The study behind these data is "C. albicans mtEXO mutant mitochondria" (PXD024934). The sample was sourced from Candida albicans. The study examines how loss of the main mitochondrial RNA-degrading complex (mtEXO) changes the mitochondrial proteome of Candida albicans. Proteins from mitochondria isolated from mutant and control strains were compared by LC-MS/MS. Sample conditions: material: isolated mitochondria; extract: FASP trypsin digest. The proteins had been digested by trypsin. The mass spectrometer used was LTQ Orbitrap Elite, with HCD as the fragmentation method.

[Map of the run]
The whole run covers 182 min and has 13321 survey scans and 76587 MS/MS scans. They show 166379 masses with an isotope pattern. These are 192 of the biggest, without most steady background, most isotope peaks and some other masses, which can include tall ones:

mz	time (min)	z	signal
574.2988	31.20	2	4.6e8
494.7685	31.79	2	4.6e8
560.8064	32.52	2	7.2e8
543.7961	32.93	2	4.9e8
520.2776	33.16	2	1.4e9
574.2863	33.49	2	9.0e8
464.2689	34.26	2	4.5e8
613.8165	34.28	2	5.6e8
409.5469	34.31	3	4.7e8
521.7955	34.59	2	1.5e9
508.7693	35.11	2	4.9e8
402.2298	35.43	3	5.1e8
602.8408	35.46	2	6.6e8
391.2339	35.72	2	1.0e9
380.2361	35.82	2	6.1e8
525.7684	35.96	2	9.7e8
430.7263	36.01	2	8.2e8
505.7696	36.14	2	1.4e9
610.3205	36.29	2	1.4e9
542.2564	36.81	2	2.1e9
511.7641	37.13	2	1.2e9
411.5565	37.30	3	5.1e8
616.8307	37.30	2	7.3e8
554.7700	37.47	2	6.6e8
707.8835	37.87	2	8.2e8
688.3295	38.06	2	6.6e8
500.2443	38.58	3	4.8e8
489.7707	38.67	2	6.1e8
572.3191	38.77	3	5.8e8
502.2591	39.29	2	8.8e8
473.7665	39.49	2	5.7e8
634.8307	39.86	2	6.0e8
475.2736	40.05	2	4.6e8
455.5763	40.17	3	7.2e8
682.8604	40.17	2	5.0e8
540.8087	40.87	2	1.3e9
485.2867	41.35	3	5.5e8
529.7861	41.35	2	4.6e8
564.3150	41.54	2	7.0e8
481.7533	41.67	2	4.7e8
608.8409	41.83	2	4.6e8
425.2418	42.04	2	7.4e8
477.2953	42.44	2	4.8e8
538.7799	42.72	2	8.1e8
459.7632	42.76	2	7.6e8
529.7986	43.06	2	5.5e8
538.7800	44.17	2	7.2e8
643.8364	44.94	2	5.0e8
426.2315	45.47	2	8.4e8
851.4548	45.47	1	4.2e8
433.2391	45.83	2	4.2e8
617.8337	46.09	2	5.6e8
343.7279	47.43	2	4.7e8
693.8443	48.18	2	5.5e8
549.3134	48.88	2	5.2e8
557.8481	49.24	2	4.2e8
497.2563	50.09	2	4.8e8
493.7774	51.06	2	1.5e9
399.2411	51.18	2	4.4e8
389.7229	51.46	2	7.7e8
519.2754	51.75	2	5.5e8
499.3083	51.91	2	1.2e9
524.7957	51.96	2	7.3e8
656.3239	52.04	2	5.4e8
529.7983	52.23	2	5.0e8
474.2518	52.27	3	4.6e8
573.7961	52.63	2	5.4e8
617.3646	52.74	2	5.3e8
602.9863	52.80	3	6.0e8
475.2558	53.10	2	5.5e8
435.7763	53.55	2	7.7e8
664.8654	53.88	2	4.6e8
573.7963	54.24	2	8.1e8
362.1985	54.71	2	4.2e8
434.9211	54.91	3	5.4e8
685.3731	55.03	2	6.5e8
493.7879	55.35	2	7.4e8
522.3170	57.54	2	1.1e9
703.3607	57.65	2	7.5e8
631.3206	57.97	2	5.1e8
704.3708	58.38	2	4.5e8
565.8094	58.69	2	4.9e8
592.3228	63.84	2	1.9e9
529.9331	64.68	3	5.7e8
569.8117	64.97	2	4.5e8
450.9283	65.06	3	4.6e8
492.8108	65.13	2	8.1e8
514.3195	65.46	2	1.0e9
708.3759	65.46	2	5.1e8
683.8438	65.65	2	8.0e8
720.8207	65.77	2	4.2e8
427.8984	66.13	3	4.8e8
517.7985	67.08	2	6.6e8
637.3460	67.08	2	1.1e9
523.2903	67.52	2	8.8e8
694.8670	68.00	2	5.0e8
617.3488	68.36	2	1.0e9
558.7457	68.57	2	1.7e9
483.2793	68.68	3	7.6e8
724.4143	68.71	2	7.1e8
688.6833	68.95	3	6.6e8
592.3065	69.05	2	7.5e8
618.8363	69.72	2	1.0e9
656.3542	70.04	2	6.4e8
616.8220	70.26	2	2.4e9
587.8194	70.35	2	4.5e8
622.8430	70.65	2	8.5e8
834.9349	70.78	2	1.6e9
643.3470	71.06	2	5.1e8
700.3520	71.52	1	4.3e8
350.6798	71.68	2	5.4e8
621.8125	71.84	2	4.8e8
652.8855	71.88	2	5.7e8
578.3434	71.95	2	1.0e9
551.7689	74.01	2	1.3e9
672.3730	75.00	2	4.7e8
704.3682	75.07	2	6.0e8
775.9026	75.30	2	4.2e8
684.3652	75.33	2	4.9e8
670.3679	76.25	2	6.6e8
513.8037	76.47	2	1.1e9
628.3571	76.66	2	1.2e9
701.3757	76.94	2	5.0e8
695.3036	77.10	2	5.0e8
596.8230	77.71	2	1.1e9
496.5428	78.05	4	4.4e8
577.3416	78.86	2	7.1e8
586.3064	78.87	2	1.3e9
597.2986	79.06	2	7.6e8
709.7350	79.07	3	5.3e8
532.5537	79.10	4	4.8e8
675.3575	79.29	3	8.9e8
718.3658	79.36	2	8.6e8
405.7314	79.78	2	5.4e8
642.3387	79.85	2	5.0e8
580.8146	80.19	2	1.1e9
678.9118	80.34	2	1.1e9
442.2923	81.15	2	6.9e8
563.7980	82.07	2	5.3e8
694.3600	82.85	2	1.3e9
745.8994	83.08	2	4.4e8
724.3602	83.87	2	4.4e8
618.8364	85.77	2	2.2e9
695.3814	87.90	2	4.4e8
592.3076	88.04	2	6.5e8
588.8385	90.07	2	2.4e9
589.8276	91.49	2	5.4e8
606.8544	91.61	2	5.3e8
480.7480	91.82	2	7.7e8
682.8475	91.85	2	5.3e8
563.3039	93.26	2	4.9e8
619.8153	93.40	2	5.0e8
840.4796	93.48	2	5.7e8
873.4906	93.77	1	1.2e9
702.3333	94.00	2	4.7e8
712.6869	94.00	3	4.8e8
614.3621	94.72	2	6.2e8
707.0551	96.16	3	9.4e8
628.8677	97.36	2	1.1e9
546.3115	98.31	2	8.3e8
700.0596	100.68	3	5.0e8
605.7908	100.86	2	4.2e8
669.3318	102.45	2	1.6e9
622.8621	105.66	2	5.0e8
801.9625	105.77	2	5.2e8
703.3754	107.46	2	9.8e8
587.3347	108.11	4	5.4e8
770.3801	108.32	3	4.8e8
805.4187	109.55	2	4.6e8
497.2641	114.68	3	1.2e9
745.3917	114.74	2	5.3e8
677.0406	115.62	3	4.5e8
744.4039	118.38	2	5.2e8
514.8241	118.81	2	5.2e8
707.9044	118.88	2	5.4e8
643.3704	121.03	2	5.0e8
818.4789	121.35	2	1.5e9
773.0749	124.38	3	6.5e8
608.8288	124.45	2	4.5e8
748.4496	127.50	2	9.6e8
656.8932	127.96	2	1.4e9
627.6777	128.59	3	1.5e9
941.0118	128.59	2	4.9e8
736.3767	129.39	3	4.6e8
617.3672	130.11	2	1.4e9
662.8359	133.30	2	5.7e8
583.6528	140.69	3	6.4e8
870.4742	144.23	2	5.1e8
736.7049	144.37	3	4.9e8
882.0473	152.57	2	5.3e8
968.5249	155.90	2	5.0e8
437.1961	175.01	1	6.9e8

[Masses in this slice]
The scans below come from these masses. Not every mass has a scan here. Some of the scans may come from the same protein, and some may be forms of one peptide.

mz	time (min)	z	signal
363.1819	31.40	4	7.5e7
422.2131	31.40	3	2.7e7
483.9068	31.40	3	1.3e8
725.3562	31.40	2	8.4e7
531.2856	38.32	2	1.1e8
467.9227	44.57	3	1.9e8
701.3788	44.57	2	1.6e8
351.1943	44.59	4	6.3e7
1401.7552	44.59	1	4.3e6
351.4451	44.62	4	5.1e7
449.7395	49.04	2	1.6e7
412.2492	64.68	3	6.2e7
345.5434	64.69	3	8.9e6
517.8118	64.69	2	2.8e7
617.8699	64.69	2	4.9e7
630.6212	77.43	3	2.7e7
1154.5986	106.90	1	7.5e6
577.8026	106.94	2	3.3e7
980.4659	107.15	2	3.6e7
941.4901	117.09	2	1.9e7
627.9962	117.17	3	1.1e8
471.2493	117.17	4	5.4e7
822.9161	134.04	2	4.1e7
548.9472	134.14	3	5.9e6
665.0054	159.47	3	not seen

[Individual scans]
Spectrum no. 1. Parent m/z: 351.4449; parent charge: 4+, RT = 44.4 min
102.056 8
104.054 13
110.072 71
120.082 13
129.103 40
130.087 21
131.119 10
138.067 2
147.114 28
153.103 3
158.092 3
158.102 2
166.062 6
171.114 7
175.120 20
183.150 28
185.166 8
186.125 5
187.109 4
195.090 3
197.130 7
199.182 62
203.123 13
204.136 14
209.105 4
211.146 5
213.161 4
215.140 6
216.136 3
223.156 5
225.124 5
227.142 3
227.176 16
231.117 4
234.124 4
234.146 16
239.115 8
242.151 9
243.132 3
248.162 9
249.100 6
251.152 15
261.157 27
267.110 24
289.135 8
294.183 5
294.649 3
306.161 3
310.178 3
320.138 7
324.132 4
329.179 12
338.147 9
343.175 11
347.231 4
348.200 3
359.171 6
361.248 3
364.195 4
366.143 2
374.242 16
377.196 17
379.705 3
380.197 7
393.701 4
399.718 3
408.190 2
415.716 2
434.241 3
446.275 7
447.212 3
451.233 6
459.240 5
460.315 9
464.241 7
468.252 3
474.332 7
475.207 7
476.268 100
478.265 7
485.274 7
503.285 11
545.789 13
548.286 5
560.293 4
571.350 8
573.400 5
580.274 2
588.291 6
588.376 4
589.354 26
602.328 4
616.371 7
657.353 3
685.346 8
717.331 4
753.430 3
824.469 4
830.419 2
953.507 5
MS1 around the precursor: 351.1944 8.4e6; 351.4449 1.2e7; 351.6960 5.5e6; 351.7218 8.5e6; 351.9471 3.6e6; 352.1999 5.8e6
Marked peaks: 147.114 = y1 | 204.136 = y2 | 261.157 = y3 | 374.242 = y4 | 503.285 = y5 | 616.371 = y6 | 753.430 = y7 | 824.469 = y8 | 953.507 = y9 | 545.789 = y10²⁺ | 364.195 = y10³⁺ | 602.328 = y11²⁺ | 434.241 = y12³⁺ | 393.701 = b7²⁺ | 129.103 = y1-H2O | 130.087 = y1-NH3 | 186.125 = y2-H2O | 187.109 = y2-NH3 | 485.274 = y5-H2O | 468.252 = y9-H2O²⁺ | 294.183 = b3-H2O | 171.114 = a2 | 320.138 = internal HEA-H2O | 338.147 = internal HEA | 380.197 = internal LHE | 451.233 = internal LHEA | 475.207 = internal HEAH | 548.286 = internal PLHEA | 685.346 = internal PLHEAH | 102.056 = Imm-E | 110.072 = Imm-H
Proposed peptide: TPLHEAHIELGGK with an M+1 precursor (firm, 99%)
Protein: Aminomethyltransferase (GCV1, A0A1D8PPW9)

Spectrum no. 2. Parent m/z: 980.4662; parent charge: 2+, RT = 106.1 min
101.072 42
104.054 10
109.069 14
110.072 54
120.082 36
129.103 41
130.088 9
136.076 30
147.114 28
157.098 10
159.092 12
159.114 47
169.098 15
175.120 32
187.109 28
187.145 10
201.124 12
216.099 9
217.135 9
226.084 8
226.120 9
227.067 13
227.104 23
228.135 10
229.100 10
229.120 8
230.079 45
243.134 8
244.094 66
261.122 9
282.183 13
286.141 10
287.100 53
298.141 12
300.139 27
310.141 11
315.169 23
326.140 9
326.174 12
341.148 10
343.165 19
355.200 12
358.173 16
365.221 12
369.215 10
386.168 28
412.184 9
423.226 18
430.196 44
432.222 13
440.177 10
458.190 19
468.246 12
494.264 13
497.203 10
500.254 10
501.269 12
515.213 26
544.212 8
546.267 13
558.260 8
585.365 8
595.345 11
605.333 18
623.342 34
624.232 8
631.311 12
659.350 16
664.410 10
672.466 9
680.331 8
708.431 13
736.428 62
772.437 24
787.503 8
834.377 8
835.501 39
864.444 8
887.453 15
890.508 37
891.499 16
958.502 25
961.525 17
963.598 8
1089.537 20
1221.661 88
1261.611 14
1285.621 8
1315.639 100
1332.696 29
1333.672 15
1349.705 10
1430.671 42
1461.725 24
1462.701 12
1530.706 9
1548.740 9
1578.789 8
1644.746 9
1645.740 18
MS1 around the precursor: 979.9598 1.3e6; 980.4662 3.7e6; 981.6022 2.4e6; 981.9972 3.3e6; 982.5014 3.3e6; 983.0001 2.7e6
Marked peaks: none made
Proposed peptide: none found
Several fragments fit a peptide of similar m/z: SVQDVDPEMADILNQER (2+, m/z 979.97): 175.120 = y1 | 187.109 = b2 | 430.196 = b4 | 432.222 = y3 | 659.350 = y5 | 772.437 = y6 | 887.453 = y7 | 958.502 = y8 | 1089.537 = y9 | 1315.639 = y11 | 1644.746 = y14

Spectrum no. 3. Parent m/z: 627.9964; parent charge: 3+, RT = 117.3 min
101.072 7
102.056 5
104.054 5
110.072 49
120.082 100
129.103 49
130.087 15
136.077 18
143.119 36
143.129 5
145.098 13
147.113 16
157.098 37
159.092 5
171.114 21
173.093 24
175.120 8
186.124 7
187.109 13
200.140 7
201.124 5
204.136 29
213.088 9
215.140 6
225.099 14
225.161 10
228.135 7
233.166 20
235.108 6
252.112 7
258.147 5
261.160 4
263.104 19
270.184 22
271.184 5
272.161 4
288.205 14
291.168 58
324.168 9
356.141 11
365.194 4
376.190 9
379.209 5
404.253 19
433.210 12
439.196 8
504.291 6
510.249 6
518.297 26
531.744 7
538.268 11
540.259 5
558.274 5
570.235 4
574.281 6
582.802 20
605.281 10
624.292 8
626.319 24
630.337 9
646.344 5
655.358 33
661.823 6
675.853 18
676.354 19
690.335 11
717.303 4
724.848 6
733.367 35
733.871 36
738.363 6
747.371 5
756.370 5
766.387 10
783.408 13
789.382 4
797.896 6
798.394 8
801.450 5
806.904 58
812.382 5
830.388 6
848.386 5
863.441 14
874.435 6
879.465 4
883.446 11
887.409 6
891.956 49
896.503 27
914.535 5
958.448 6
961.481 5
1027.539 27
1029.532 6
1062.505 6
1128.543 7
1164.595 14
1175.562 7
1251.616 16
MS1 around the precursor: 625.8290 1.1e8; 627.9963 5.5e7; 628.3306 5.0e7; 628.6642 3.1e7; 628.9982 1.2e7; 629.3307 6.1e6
Marked peaks: 147.113 = y1 | 204.136 = y2 | 291.168 = y3 | 404.253 = y4 | 518.297 = y5 | 655.358 = y6 | 783.408 = y7 | 896.503 = y8 | 1027.539 = y9 | 1164.595 = y10 | 582.802 = y10²⁺ | 1251.616 = y11 | 626.319 = y11²⁺ | 675.853 = y12²⁺ | 733.367 = y13²⁺ | 806.904 = y14²⁺ | 538.268 = y14³⁺ | 863.441 = y15²⁺ | 891.956 = y16²⁺ | 157.098 = b2 | 270.184 = b3 | 130.087 = y1-NH3 | 186.124 = y2-H2O | 187.109 = y2-NH3 | 766.387 = y7-NH3 | 879.465 = y8-NH3 | 724.848 = y13-NH3²⁺ | 797.896 = y14-H2O²⁺ | 798.394 = y14-NH3²⁺ | 883.446 = y16-NH3²⁺ | 129.103 = a2 | 143.119 = internal GL-CO | 171.114 = internal GL | 200.140 = internal NI-CO | 201.124 = internal IS | 225.099 = internal SH | 228.135 = internal NI | 233.166 = internal LF-CO | 235.108 = internal FD-CO | 252.112 = internal HN | 258.147 = internal ISG | 261.160 = internal LF | 263.104 = internal FD | 324.168 = internal VSH | 356.141 = internal SHM | 365.194 = internal HNI | 376.190 = internal LFD | 379.209 = internal LQH | 433.210 = internal GLFD | 439.196 = internal DVSH | 510.249 = internal HMLQ | 101.072 = Imm-Q | 104.054 = Imm-M | 110.072 = Imm-H | 120.082 = Imm-F | 676.354 = y12²⁺+i | 733.871 = y13²⁺+i
Proposed peptide: VGLFDVSHMLQHNISGK (firm, 99%)
Protein: Aminomethyltransferase (GCV1, A0A1D8PPW9)

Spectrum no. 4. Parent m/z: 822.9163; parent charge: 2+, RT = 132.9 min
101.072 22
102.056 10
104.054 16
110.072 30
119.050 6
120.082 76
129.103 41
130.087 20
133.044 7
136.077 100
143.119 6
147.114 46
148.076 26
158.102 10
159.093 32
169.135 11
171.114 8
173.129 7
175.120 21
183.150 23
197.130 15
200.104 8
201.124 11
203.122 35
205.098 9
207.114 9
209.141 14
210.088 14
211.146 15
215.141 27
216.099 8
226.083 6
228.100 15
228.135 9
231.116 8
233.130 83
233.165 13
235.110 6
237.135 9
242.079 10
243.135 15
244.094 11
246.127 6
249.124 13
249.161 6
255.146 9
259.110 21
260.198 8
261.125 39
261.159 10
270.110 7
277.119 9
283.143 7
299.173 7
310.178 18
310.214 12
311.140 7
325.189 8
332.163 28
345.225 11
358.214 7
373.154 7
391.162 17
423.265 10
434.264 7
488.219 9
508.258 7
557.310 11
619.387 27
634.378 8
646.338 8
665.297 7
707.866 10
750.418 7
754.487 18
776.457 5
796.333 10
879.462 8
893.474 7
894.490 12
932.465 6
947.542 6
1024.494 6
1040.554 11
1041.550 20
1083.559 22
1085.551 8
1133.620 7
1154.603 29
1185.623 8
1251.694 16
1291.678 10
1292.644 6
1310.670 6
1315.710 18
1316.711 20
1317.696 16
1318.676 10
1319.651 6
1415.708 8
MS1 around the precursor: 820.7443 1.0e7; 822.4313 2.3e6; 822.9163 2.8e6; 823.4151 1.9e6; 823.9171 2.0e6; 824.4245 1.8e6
Marked peaks: 147.114 = y1 | 310.178 = y2 | 423.265 = y3 | 619.387 = y5 | 750.418 = y6 | 879.462 = y7 | 1083.559 = y9 | 1154.603 = y10 | 707.866 = y12²⁺ | 231.116 = b2 | 129.103 = y1-H2O | 130.087 = y1-NH3 | 203.122 = a2 | 310.214 = internal PVL | 332.163 = internal PYA | 665.297 = internal PYAGFE | 102.056 = Imm-E | 104.054 = Imm-M | 120.082 = Imm-F | 136.077 = Imm-Y
Proposed peptide: MVPYAGFEMPVLYK (firm, 99%)
Protein: Aminomethyltransferase (GCV1, A0A1D8PPW9)

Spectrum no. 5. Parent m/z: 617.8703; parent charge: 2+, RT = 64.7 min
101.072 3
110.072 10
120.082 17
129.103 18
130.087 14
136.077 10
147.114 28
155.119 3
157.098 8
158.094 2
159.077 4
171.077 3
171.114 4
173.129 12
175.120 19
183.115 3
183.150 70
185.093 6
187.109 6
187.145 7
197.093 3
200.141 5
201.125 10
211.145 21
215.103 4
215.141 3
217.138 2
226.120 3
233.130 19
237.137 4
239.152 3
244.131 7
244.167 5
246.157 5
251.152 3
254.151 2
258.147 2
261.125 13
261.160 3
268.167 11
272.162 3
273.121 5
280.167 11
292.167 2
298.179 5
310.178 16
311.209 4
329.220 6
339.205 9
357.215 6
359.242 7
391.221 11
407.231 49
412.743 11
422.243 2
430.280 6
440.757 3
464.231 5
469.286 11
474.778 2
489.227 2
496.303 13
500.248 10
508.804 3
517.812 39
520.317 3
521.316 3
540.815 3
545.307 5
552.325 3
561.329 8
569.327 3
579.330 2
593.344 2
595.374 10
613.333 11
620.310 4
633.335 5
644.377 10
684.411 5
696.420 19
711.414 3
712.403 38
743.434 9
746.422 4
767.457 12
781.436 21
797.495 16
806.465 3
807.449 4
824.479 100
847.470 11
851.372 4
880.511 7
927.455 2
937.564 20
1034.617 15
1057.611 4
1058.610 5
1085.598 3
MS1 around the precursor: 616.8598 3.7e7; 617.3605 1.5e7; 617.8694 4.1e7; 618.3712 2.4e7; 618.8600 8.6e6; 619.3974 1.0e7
Marked peaks: 175.120 = y1 | 246.157 = y2 | 359.242 = y3 | 496.303 = y4 | 595.374 = y5 | 696.420 = y6 | 767.457 = y7 | 824.479 = y8 | 412.743 = y8²⁺ | 937.564 = y9 | 469.286 = y9²⁺ | 1034.617 = y10 | 517.812 = y10²⁺ | 561.329 = y11²⁺ | 201.125 = b2 | 298.179 = b3 | 158.094 = y1-NH3 | 806.465 = y8-H2O | 807.449 = y8-NH3 | 508.804 = y10-H2O²⁺ | 552.325 = y11-H2O²⁺ | 183.115 = b2-H2O | 280.167 = b3-H2O | 521.316 = b6-H2O | 173.129 = a2 | 254.151 = internal ATV-H2O | 268.167 = internal PIG | 272.162 = internal ATV | 339.205 = internal PIGA | 110.072 = Imm-H
Proposed peptide: LSPIGATVHLAR (firm, 99%)
Protein: a variant or close relative of Aminomethyltransferase (GCV1, A0A1D8PPW9)
Apparently also in the isolation window: VGSLVHVDAALR (2+, m/z 618.86): 157.098 = b2 | 244.131 = b3 | 357.215 = b4 | 430.280 = y4 | 545.307 = y5 | 593.344 = b6 | 644.377 = y6 | 781.436 = y7 | 880.511 = y8

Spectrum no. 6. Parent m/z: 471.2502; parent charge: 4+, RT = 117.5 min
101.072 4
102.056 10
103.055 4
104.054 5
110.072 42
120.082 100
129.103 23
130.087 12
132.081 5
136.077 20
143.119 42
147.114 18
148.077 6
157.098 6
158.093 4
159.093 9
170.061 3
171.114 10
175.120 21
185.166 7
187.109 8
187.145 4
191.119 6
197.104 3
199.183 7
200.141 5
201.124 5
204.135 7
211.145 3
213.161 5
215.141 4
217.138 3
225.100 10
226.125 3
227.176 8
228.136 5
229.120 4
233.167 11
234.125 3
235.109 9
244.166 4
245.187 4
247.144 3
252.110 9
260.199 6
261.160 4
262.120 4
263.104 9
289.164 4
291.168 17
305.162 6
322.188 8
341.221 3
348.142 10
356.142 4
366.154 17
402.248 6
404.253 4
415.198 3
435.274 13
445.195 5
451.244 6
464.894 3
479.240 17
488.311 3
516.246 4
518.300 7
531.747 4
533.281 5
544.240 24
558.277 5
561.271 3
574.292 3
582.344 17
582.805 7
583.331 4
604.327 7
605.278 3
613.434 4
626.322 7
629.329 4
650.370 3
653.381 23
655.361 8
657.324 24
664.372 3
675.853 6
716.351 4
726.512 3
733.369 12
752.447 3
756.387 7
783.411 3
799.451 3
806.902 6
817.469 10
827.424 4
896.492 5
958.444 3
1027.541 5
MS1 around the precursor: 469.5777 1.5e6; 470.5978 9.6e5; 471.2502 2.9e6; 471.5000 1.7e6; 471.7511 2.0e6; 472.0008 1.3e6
Same neutral mass as scan 3, at another charge and at about the same time. Recurring here: that scan's y7, y8, y9, y10²⁺, y11²⁺, y12²⁺, y13²⁺ and y14²⁺.
Marked peaks: 147.114 = y1 | 204.135 = y2 | 291.168 = y3 | 404.253 = y4 | 518.300 = y5 | 655.361 = y6 | 783.411 = y7 | 896.492 = y8 | 1027.541 = y9 | 582.805 = y10²⁺ | 626.322 = y11²⁺ | 675.853 = y12²⁺ | 733.369 = y13²⁺ | 806.902 = y14²⁺ | 157.098 = b2 | 130.087 = y1-NH3 | 187.109 = y2-NH3 | 574.292 = y10-NH3²⁺ | 129.103 = a2 | 356.142 = internal SHM | 101.072 = Imm-Q | 104.054 = Imm-M | 110.072 = Imm-H | 120.082 = Imm-F
Proposed peptide: VGLFDVSHMLQHNISGK (firm, 99%)
Protein: Aminomethyltransferase (GCV1, A0A1D8PPW9)

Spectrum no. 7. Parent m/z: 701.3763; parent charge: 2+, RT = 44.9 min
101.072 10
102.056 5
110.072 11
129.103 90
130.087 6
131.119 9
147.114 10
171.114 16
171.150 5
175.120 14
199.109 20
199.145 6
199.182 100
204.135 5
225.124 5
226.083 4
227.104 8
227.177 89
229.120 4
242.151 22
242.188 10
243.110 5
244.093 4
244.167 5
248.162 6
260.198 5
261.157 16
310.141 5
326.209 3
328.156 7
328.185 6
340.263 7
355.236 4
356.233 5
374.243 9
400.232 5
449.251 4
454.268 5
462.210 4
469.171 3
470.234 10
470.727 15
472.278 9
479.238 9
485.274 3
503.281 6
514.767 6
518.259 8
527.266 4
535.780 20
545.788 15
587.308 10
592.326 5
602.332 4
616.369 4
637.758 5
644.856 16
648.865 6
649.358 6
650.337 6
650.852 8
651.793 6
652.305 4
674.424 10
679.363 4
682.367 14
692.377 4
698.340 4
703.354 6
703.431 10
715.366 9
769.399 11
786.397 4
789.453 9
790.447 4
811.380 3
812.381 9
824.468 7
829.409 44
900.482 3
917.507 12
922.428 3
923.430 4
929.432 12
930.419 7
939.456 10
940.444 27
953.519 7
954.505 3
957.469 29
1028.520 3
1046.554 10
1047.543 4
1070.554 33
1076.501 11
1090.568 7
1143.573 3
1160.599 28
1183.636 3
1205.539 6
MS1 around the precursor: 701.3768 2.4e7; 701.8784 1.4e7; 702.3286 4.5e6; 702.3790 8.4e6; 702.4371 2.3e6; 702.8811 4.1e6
Marked peaks: 147.114 = y1 | 204.135 = y2 | 261.157 = y3 | 374.243 = y4 | 503.281 = y5 | 616.369 = y6 | 824.468 = y8 | 953.519 = y9 | 1090.568 = y10 | 545.788 = y10²⁺ | 602.332 = y11²⁺ | 650.852 = y12²⁺ | 199.109 = b2 | 449.251 = b4 | 786.397 = b7 | 1028.520 = b9 | 514.767 = b9²⁺ | 129.103 = y1-H2O | 130.087 = y1-NH3 | 485.274 = y5-H2O | 171.114 = a2 | 692.377 = p-H2O²⁺ | 102.056 = Imm-E | 110.072 = Imm-H
Proposed peptide: TPLHEAHIELGGK (good, 90%)
Protein: Aminomethyltransferase (GCV1, A0A1D8PPW9)
Apparently also in the isolation window: IKNEQDATLTLR (2+, m/z 701.39): 175.120 = y1 | 242.188 = b2 | 356.233 = b3 | 674.424 = y6 | 789.453 = y7 | 917.507 = y8 | 1046.554 = y9 | 1160.599 = y10

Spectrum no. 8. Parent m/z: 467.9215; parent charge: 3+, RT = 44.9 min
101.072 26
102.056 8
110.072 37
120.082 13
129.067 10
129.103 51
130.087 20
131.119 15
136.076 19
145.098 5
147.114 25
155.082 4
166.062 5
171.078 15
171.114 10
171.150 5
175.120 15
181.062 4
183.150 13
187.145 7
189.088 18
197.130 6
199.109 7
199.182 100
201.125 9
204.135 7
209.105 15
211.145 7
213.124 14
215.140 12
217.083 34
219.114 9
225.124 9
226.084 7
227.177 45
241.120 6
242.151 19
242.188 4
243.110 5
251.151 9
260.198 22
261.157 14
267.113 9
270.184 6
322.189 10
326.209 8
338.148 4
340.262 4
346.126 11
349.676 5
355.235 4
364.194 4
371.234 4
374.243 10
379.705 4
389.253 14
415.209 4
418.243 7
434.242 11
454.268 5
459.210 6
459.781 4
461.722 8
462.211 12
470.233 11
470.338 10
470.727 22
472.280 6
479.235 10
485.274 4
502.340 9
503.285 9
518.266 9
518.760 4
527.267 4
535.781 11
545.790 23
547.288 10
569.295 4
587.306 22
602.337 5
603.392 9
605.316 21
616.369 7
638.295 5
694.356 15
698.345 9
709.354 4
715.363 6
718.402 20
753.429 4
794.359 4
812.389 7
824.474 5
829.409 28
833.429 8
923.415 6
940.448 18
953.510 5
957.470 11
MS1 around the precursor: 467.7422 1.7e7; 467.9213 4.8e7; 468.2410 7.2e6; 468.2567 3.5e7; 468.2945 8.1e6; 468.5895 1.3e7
Same neutral mass as scan 7, in a different charge state and at about the same time. Recurring here: scan 7's y3, y4, y5, y6, y8, y9, y10²⁺ and y11²⁺.
Marked peaks: 147.114 = y1 | 204.135 = y2 | 261.157 = y3 | 374.243 = y4 | 503.285 = y5 | 616.369 = y6 | 753.429 = y7 | 824.474 = y8 | 953.510 = y9 | 545.790 = y10²⁺ | 364.194 = y10³⁺ | 602.337 = y11²⁺ | 434.242 = y12³⁺ | 199.109 = b2 | 129.103 = y1-H2O | 130.087 = y1-NH3 | 485.274 = y5-H2O | 171.114 = a2 | 102.056 = Imm-E | 110.072 = Imm-H
Proposed peptide: TPLHEAHIELGGK (firm, 99%)
Protein: Aminomethyltransferase (GCV1, A0A1D8PPW9)

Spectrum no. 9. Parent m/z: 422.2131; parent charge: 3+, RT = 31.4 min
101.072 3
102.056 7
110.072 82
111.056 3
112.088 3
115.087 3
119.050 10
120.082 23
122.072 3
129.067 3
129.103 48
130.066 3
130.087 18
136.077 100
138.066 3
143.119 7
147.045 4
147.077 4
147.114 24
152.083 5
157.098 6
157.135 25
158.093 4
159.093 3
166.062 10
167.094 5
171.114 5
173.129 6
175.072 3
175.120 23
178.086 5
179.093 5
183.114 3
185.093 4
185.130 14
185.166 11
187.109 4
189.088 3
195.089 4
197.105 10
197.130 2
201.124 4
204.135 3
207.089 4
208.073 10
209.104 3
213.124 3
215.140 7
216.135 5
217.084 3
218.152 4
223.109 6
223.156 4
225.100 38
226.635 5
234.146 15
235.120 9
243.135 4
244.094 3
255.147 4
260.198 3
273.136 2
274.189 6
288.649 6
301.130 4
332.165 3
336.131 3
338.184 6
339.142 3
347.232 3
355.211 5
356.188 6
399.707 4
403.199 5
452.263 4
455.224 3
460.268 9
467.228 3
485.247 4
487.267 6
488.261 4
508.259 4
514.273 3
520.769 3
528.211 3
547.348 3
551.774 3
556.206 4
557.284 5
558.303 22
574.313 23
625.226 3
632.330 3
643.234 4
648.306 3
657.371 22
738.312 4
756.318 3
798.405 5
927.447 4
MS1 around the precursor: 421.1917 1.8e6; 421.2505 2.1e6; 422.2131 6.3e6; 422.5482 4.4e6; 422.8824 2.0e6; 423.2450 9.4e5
Marked peaks: 175.120 = y1 | 274.189 = y2 | 460.268 = y3 | 574.313 = y4 | 356.188 = y5²⁺ | 798.405 = y6 | 399.707 = y6²⁺ | 927.447 = y7 | 520.769 = y8²⁺ | 225.100 = b2 | 338.184 = b3 | 467.228 = b4 | 158.093 = y1-NH3 | 557.284 = y4-NH3 | 455.224 = y7-H2O²⁺ | 207.089 = b2-H2O | 197.105 = a2 | 339.142 = internal SHN | 102.056 = Imm-E | 110.072 = Imm-H | 112.088 = Imm-R-NH3 | 159.093 = Imm-W
Proposed peptide: SHIESHNWVR (firm, 99%)
Protein: Aminomethyltransferase (GCV1, A0A1D8PPW9)

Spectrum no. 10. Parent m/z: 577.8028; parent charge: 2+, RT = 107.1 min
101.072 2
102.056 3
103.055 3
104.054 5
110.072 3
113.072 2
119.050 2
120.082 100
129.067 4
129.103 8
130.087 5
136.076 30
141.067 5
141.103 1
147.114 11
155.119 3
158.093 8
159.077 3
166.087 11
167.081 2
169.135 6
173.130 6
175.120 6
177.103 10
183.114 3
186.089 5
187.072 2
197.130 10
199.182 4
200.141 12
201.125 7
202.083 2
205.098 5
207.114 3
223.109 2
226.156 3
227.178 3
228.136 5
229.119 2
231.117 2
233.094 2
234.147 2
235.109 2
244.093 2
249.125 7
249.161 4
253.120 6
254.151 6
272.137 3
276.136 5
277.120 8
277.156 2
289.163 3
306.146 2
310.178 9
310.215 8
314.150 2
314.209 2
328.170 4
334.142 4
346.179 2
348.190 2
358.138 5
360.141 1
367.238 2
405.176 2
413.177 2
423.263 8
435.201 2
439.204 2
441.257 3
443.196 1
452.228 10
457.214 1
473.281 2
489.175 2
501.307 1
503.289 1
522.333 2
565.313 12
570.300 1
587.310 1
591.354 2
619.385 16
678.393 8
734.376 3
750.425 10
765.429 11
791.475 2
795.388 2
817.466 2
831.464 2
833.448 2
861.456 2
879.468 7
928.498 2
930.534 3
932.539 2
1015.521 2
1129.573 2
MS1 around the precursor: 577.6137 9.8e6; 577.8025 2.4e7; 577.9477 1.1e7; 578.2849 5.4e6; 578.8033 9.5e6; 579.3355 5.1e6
Compared with scan 4, the neutral mass is about 490.23 Da lighter. The peaks in common include that scan's y1, y2, y3, y5, y6 and y7.
Marked peaks: 147.114 = y1 | 310.178 = y2 | 423.263 = y3 | 522.333 = y4 | 619.385 = y5 | 750.425 = y6 | 879.468 = y7 | 129.067 = b2 | 276.136 = b3 | 405.176 = b4 | 129.103 = y1-H2O | 130.087 = y1-NH3 | 861.456 = y7-H2O | 101.072 = a2 | 169.135 = internal PV-CO | 177.103 = internal GF-CO | 197.130 = internal PV | 205.098 = internal GF | 249.125 = internal FE-CO | 249.161 = internal LY-CO | 277.120 = internal FE | 277.156 = internal LY | 310.215 = internal PVL | 328.170 = internal MPV | 334.142 = internal GFE | 441.257 = internal MPVL | 457.214 = internal EMPV | 473.281 = internal PVLY | 102.056 = Imm-E | 104.054 = Imm-M | 120.082 = Imm-F | 136.076 = Imm-Y
Proposed peptide: AGFEMPVLYK (firm, 99%)
Protein: Aminomethyltransferase (GCV1, A0A1D8PPW9)

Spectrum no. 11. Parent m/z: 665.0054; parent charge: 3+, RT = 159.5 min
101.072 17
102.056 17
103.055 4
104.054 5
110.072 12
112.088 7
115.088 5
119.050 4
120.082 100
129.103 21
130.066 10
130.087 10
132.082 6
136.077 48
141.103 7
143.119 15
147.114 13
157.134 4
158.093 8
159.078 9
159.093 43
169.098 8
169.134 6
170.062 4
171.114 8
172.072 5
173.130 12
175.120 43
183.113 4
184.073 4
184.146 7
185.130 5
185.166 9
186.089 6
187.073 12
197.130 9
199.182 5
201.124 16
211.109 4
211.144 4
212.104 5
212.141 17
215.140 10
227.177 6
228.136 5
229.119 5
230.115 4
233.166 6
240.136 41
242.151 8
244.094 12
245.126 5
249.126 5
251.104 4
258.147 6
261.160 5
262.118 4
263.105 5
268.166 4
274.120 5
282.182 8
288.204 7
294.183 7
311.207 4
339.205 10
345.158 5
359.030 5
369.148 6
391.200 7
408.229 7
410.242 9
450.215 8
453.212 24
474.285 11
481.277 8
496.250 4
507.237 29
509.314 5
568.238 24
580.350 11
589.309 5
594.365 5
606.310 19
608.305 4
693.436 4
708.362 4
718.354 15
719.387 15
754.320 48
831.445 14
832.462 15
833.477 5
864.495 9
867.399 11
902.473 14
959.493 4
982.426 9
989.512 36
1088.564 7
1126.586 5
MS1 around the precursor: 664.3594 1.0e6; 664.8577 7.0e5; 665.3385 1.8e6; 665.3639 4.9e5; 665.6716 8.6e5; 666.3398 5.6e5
Marked peaks: 175.120 = y1 | 453.212 = y3 | 568.238 = y4 | 754.320 = y5 | 867.399 = y6 | 982.426 = y7 | 197.130 = b2 | 268.166 = b3 | 509.314 = b5 | 580.350 = b6 | 693.436 = b7 | 864.495 = b9 | 1126.586 = b11 | 158.093 = y1-NH3 | 369.148 = y5-NH3²⁺ | 169.134 = a2 | 242.151 = internal ALG | 282.182 = internal PAL | 410.242 = internal PALQ | 481.277 = internal PALQA | 594.365 = internal PALQAL | 101.072 = Imm-Q | 112.088 = Imm-R-NH3 | 120.082 = Imm-F | 136.077 = Imm-Y | 159.093 = Imm-W
Proposed peptide: VPALQALGNFDIWDYDR (firm, 99%)
Protein: Sng3p (SNG3, A0A1D8PRD3)

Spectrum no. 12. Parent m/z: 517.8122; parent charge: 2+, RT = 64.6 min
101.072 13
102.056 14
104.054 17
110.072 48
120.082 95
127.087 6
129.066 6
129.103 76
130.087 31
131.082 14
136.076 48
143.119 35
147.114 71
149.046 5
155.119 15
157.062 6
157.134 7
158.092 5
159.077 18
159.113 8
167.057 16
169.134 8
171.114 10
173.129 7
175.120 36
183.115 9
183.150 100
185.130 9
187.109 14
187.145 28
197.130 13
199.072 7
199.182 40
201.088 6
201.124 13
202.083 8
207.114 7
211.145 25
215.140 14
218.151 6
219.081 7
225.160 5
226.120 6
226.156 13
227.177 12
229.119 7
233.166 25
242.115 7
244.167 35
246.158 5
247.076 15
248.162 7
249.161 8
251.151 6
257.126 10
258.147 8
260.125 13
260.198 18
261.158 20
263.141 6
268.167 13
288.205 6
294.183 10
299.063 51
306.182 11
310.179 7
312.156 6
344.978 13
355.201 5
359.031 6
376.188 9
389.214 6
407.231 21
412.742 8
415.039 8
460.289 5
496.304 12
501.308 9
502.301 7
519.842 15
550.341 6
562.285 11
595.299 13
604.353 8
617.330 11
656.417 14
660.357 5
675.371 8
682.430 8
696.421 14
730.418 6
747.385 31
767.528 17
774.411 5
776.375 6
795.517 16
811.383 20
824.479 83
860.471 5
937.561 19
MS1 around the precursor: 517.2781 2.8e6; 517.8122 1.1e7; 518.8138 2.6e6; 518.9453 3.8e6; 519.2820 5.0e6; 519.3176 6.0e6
Relative to scan 5, this peptide measures about 200.12 Da lighter. The two peak together, so the shorter may have broken off the longer in the ion source. Recurring here: scan 5's y1, y2, y4, y6, y8, y8²⁺ and y9.
Marked peaks: 175.120 = y1 | 246.158 = y2 | 496.304 = y4 | 696.421 = y6 | 824.479 = y8 | 412.742 = y8²⁺ | 937.561 = y9 | 211.145 = b2 | 268.167 = b3 | 158.092 = y1-NH3 | 183.150 = a2 | 110.072 = Imm-H
Proposed peptide: PIGATVHLAR (firm, 99%)
Protein: a variant or close relative of Aminomethyltransferase (GCV1, A0A1D8PPW9)

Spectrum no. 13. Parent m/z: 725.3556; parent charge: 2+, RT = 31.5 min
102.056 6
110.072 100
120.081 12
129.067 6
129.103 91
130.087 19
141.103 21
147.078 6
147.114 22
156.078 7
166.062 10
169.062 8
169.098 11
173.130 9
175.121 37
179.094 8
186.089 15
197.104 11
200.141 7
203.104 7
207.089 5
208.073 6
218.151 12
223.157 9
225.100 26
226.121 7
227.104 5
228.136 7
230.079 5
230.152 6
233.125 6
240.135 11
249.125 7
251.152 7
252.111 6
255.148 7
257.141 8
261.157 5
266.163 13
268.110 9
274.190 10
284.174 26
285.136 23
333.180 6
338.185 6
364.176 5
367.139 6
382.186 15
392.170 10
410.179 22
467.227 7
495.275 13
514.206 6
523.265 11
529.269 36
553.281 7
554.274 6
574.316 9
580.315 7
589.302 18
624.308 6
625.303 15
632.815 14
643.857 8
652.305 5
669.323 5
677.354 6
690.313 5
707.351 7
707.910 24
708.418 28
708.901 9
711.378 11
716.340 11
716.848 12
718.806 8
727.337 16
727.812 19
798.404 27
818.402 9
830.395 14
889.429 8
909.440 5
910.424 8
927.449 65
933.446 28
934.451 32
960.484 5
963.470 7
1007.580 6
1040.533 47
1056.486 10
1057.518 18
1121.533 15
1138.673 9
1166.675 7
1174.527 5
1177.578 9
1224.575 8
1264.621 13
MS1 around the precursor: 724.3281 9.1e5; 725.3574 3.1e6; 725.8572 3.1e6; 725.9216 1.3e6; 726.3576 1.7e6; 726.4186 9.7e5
Relative to scan 9, the neutral mass is about 185.08 Da heavier. The two peak together, so the shorter may have broken off the longer in the ion source. The peaks in common include scan 9's y1, y2, y4, y6 and y7. Shifted by that mass: scan 9's b2 to 410.179 (b4 here), b3 to 523.265 (b5 here), b4 to 652.305 (b6 here).
Marked peaks: 175.121 = y1 | 274.190 = y2 | 574.316 = y4 | 711.378 = y5 | 798.404 = y6 | 927.449 = y7 | 1040.533 = y8 | 1177.578 = y9 | 589.302 = y9²⁺ | 1264.621 = y10 | 632.815 = y10²⁺ | 186.089 = b2 | 410.179 = b4 | 523.265 = b5 | 652.305 = b6 | 909.440 = y7-H2O | 910.424 = y7-NH3 | 624.308 = y10-NH3²⁺ | 169.062 = b2-NH3 | 392.170 = b4-H2O | 382.186 = a4 | 716.340 = p-H2O²⁺ | 716.848 = p-NH3²⁺ | 338.185 = internal SHI | 467.227 = internal SHIE | 102.056 = Imm-E | 110.072 = Imm-H
Proposed peptide: GQSHIESHNWVR (firm, 99%)
Protein: Aminomethyltransferase (GCV1, A0A1D8PPW9)

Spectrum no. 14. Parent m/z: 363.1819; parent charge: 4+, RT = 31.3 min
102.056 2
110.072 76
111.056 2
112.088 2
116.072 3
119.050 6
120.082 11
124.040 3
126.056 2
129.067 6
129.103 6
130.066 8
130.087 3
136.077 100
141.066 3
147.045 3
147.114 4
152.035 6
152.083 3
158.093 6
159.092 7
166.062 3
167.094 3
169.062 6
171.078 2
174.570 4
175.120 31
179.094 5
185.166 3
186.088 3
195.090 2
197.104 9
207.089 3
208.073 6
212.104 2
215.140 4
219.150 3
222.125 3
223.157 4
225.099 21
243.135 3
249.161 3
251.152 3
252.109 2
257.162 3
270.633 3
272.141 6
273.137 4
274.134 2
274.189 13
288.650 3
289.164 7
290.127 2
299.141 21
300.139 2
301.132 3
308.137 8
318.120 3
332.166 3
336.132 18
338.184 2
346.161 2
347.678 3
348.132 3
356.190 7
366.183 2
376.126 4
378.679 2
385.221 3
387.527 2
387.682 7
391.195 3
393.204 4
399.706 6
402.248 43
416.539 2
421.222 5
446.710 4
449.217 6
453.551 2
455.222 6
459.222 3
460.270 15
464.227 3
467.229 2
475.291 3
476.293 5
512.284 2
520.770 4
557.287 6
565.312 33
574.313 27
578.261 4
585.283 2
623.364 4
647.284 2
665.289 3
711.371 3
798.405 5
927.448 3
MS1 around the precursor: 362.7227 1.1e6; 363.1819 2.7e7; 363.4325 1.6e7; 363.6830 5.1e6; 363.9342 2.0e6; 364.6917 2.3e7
Same neutral mass as scan 13, in a different charge state and at about the same time. The peaks in common include that scan's b2, y1, y2, y4, y5, y6 and y7.
Marked peaks: 175.120 = y1 | 274.189 = y2 | 460.270 = y3 | 574.313 = y4 | 711.371 = y5 | 356.190 = y5²⁺ | 798.405 = y6 | 399.706 = y6²⁺ | 927.448 = y7 | 464.227 = y7²⁺ | 520.770 = y8²⁺ | 393.204 = y9³⁺ | 186.088 = b2 | 257.162 = y2-NH3 | 222.125 = y3-NH3²⁺ | 557.287 = y4-NH3 | 347.678 = y5-NH3²⁺ | 391.195 = y6-NH3²⁺ | 455.222 = y7-H2O²⁺ | 169.062 = b2-NH3 | 158.093 = a2 | 338.184 = internal SHI | 467.229 = internal SHIE | 102.056 = Imm-E | 110.072 = Imm-H | 112.088 = Imm-R-NH3 | 159.092 = Imm-W
Proposed peptide: GQSHIESHNWVR (firm, 99%)
Protein: Aminomethyltransferase (GCV1, A0A1D8PPW9)

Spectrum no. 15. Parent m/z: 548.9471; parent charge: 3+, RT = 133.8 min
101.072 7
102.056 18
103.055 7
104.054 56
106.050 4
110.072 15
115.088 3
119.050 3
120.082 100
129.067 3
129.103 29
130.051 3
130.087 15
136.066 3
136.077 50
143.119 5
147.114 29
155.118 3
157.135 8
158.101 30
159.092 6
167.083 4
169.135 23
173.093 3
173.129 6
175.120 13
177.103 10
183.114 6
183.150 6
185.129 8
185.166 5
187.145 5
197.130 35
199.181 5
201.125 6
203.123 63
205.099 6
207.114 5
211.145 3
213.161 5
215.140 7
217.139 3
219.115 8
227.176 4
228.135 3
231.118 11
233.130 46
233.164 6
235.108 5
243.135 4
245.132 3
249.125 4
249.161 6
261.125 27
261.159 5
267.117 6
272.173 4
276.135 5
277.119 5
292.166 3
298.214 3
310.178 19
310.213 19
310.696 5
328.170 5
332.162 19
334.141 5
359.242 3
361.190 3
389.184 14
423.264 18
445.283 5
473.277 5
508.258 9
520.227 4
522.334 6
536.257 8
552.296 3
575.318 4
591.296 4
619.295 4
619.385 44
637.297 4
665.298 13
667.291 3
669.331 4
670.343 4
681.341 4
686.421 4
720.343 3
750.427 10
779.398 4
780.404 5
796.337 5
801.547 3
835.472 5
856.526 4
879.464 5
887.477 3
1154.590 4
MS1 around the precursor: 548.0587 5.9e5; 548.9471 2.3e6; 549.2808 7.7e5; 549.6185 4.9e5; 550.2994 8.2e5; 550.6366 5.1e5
The same neutral mass as scan 4, in a different charge state. Shared peaks include that scan's b2, y1, y2, y3, y5, y6, y7 and y10.
Marked peaks: 147.114 = y1 | 310.178 = y2 | 423.264 = y3 | 522.334 = y4 | 619.385 = y5 | 750.427 = y6 | 879.464 = y7 | 1154.590 = y10 | 231.118 = b2 | 328.170 = b3 | 619.295 = b6 | 129.103 = y1-H2O | 130.087 = y1-NH3 | 292.166 = y2-H2O | 203.123 = a2 | 591.296 = a6 | 101.072 = internal AG-CO | 129.067 = internal AG | 169.135 = internal VP-CO | 177.103 = internal GF-CO | 185.166 = internal VL-CO | 197.130 = internal VP | 205.099 = internal GF | 207.114 = internal YA-CO | 213.161 = internal VL | 233.130 = internal PY-CO | 235.108 = internal YA | 249.125 = internal FE-CO | 261.125 = internal PY | 276.135 = internal AGF | 277.119 = internal FE | 310.213 = internal PVL | 332.162 = internal PYA | 334.141 = internal GFE | 389.184 = internal PYAG | 473.277 = internal PVLY | 536.257 = internal PYAGF | 665.298 = internal PYAGFE | 102.056 = Imm-E | 104.054 = Imm-M | 120.082 = Imm-F | 136.077 = Imm-Y
Proposed peptide: MVPYAGFEMPVLYK (firm, 99%)
Protein: Aminomethyltransferase (GCV1, A0A1D8PPW9)

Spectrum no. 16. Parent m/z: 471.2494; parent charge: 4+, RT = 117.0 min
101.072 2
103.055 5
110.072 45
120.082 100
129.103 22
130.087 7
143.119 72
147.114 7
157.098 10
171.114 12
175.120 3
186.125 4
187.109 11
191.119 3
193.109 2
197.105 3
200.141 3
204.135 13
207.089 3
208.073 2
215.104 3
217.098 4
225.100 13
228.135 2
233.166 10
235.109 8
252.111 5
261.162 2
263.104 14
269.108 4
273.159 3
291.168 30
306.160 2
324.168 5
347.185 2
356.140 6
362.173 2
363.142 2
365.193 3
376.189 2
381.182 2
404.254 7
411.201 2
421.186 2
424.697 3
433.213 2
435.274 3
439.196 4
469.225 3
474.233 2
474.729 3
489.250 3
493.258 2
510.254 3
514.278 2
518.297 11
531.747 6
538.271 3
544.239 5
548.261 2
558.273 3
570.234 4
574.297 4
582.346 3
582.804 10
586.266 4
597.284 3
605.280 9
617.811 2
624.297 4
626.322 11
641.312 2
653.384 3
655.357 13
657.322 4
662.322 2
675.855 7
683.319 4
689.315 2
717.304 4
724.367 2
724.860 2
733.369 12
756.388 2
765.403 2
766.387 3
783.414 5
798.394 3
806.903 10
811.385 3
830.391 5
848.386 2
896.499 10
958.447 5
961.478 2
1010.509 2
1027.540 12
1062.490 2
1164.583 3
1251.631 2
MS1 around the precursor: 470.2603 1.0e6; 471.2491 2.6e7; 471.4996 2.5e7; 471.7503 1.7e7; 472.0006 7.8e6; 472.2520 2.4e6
Same neutral mass as scan 3, at another charge and at about the same time. Recurring here: that scan's y9, y10²⁺, y11, y11²⁺, y12²⁺, y13²⁺, y14²⁺ and y14³⁺.
Marked peaks: 147.114 = y1 | 204.135 = y2 | 291.168 = y3 | 404.254 = y4 | 518.297 = y5 | 655.357 = y6 | 783.414 = y7 | 896.499 = y8 | 1027.540 = y9 | 514.278 = y9²⁺ | 582.804 = y10²⁺ | 1251.631 = y11 | 626.322 = y11²⁺ | 675.855 = y12²⁺ | 733.369 = y13²⁺ | 489.250 = y13³⁺ | 806.903 = y14²⁺ | 538.271 = y14³⁺ | 157.098 = b2 | 130.087 = y1-NH3 | 186.125 = y2-H2O | 187.109 = y2-NH3 | 273.159 = y3-H2O | 765.403 = y7-H2O | 766.387 = y7-NH3 | 1010.509 = y9-NH3 | 617.811 = y11-NH3²⁺ | 724.367 = y13-H2O²⁺ | 724.860 = y13-NH3²⁺ | 798.394 = y14-NH3²⁺ | 129.103 = a2 | 143.119 = internal GL-CO | 171.114 = internal GL | 197.105 = internal SH-CO | 200.141 = internal NI-CO | 207.089 = internal SH-H2O | 215.104 = internal DV | 225.100 = internal SH | 228.135 = internal NI | 233.166 = internal LF-CO | 235.109 = internal FD-CO | 252.111 = internal HN | 261.162 = internal LF | 263.104 = internal FD | 269.108 = internal HM | 306.160 = internal VSH-H2O | 324.168 = internal VSH | 356.140 = internal SHM | 362.173 = internal FDV | 365.193 = internal HNI | 376.189 = internal LFD | 433.213 = internal GLFD | 439.196 = internal DVSH | 469.225 = internal SHML | 493.258 = internal LQHN | 510.254 = internal HMLQ | 101.072 = Imm-Q | 110.072 = Imm-H | 120.082 = Imm-F
Proposed peptide: VGLFDVSHMLQHNISGK (firm, 99%)
Protein: Aminomethyltransferase (GCV1, A0A1D8PPW9)

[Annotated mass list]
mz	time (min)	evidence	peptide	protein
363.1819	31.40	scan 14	GQSHIESHNWVR	GCV1
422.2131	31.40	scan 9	SHIESHNWVR	GCV1
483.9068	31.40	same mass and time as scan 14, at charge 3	GQSHIESHNWVR	GCV1
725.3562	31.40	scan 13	GQSHIESHNWVR	GCV1
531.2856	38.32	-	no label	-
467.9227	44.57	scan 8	TPLHEAHIELGGK	GCV1
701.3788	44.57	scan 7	TPLHEAHIELGGK	GCV1
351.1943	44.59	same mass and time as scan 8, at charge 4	TPLHEAHIELGGK	GCV1
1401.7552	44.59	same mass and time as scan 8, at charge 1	TPLHEAHIELGGK	GCV1
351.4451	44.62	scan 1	TPLHEAHIELGGK with an M+1 precursor	GCV1
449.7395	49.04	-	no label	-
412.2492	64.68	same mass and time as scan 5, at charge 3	LSPIGATVHLAR	a variant or close relative of GCV1
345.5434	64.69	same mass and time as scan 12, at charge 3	PIGATVHLAR	a variant or close relative of GCV1
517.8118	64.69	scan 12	PIGATVHLAR	a variant or close relative of GCV1
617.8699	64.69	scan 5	LSPIGATVHLAR	a variant or close relative of GCV1
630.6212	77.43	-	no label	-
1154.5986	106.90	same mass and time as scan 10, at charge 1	AGFEMPVLYK	GCV1
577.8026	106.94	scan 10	AGFEMPVLYK	GCV1
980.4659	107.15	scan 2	no label	-
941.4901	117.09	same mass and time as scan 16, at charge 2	VGLFDVSHMLQHNISGK	GCV1
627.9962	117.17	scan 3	VGLFDVSHMLQHNISGK	GCV1
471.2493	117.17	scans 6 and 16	VGLFDVSHMLQHNISGK	GCV1
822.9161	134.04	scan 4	MVPYAGFEMPVLYK	GCV1
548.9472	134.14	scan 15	MVPYAGFEMPVLYK	GCV1
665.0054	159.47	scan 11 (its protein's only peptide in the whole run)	VPALQALGNFDIWDYDR	SNG3 (rests on one peptide)

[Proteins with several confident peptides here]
- Scans 1, 3, 4, 5, 6, 7, 8, 9, 10, 12, 13, 14, 15 and 16: 8 peptides of Aminomethyltransferase (GCV1, A0A1D8PPW9) or of its close relatives.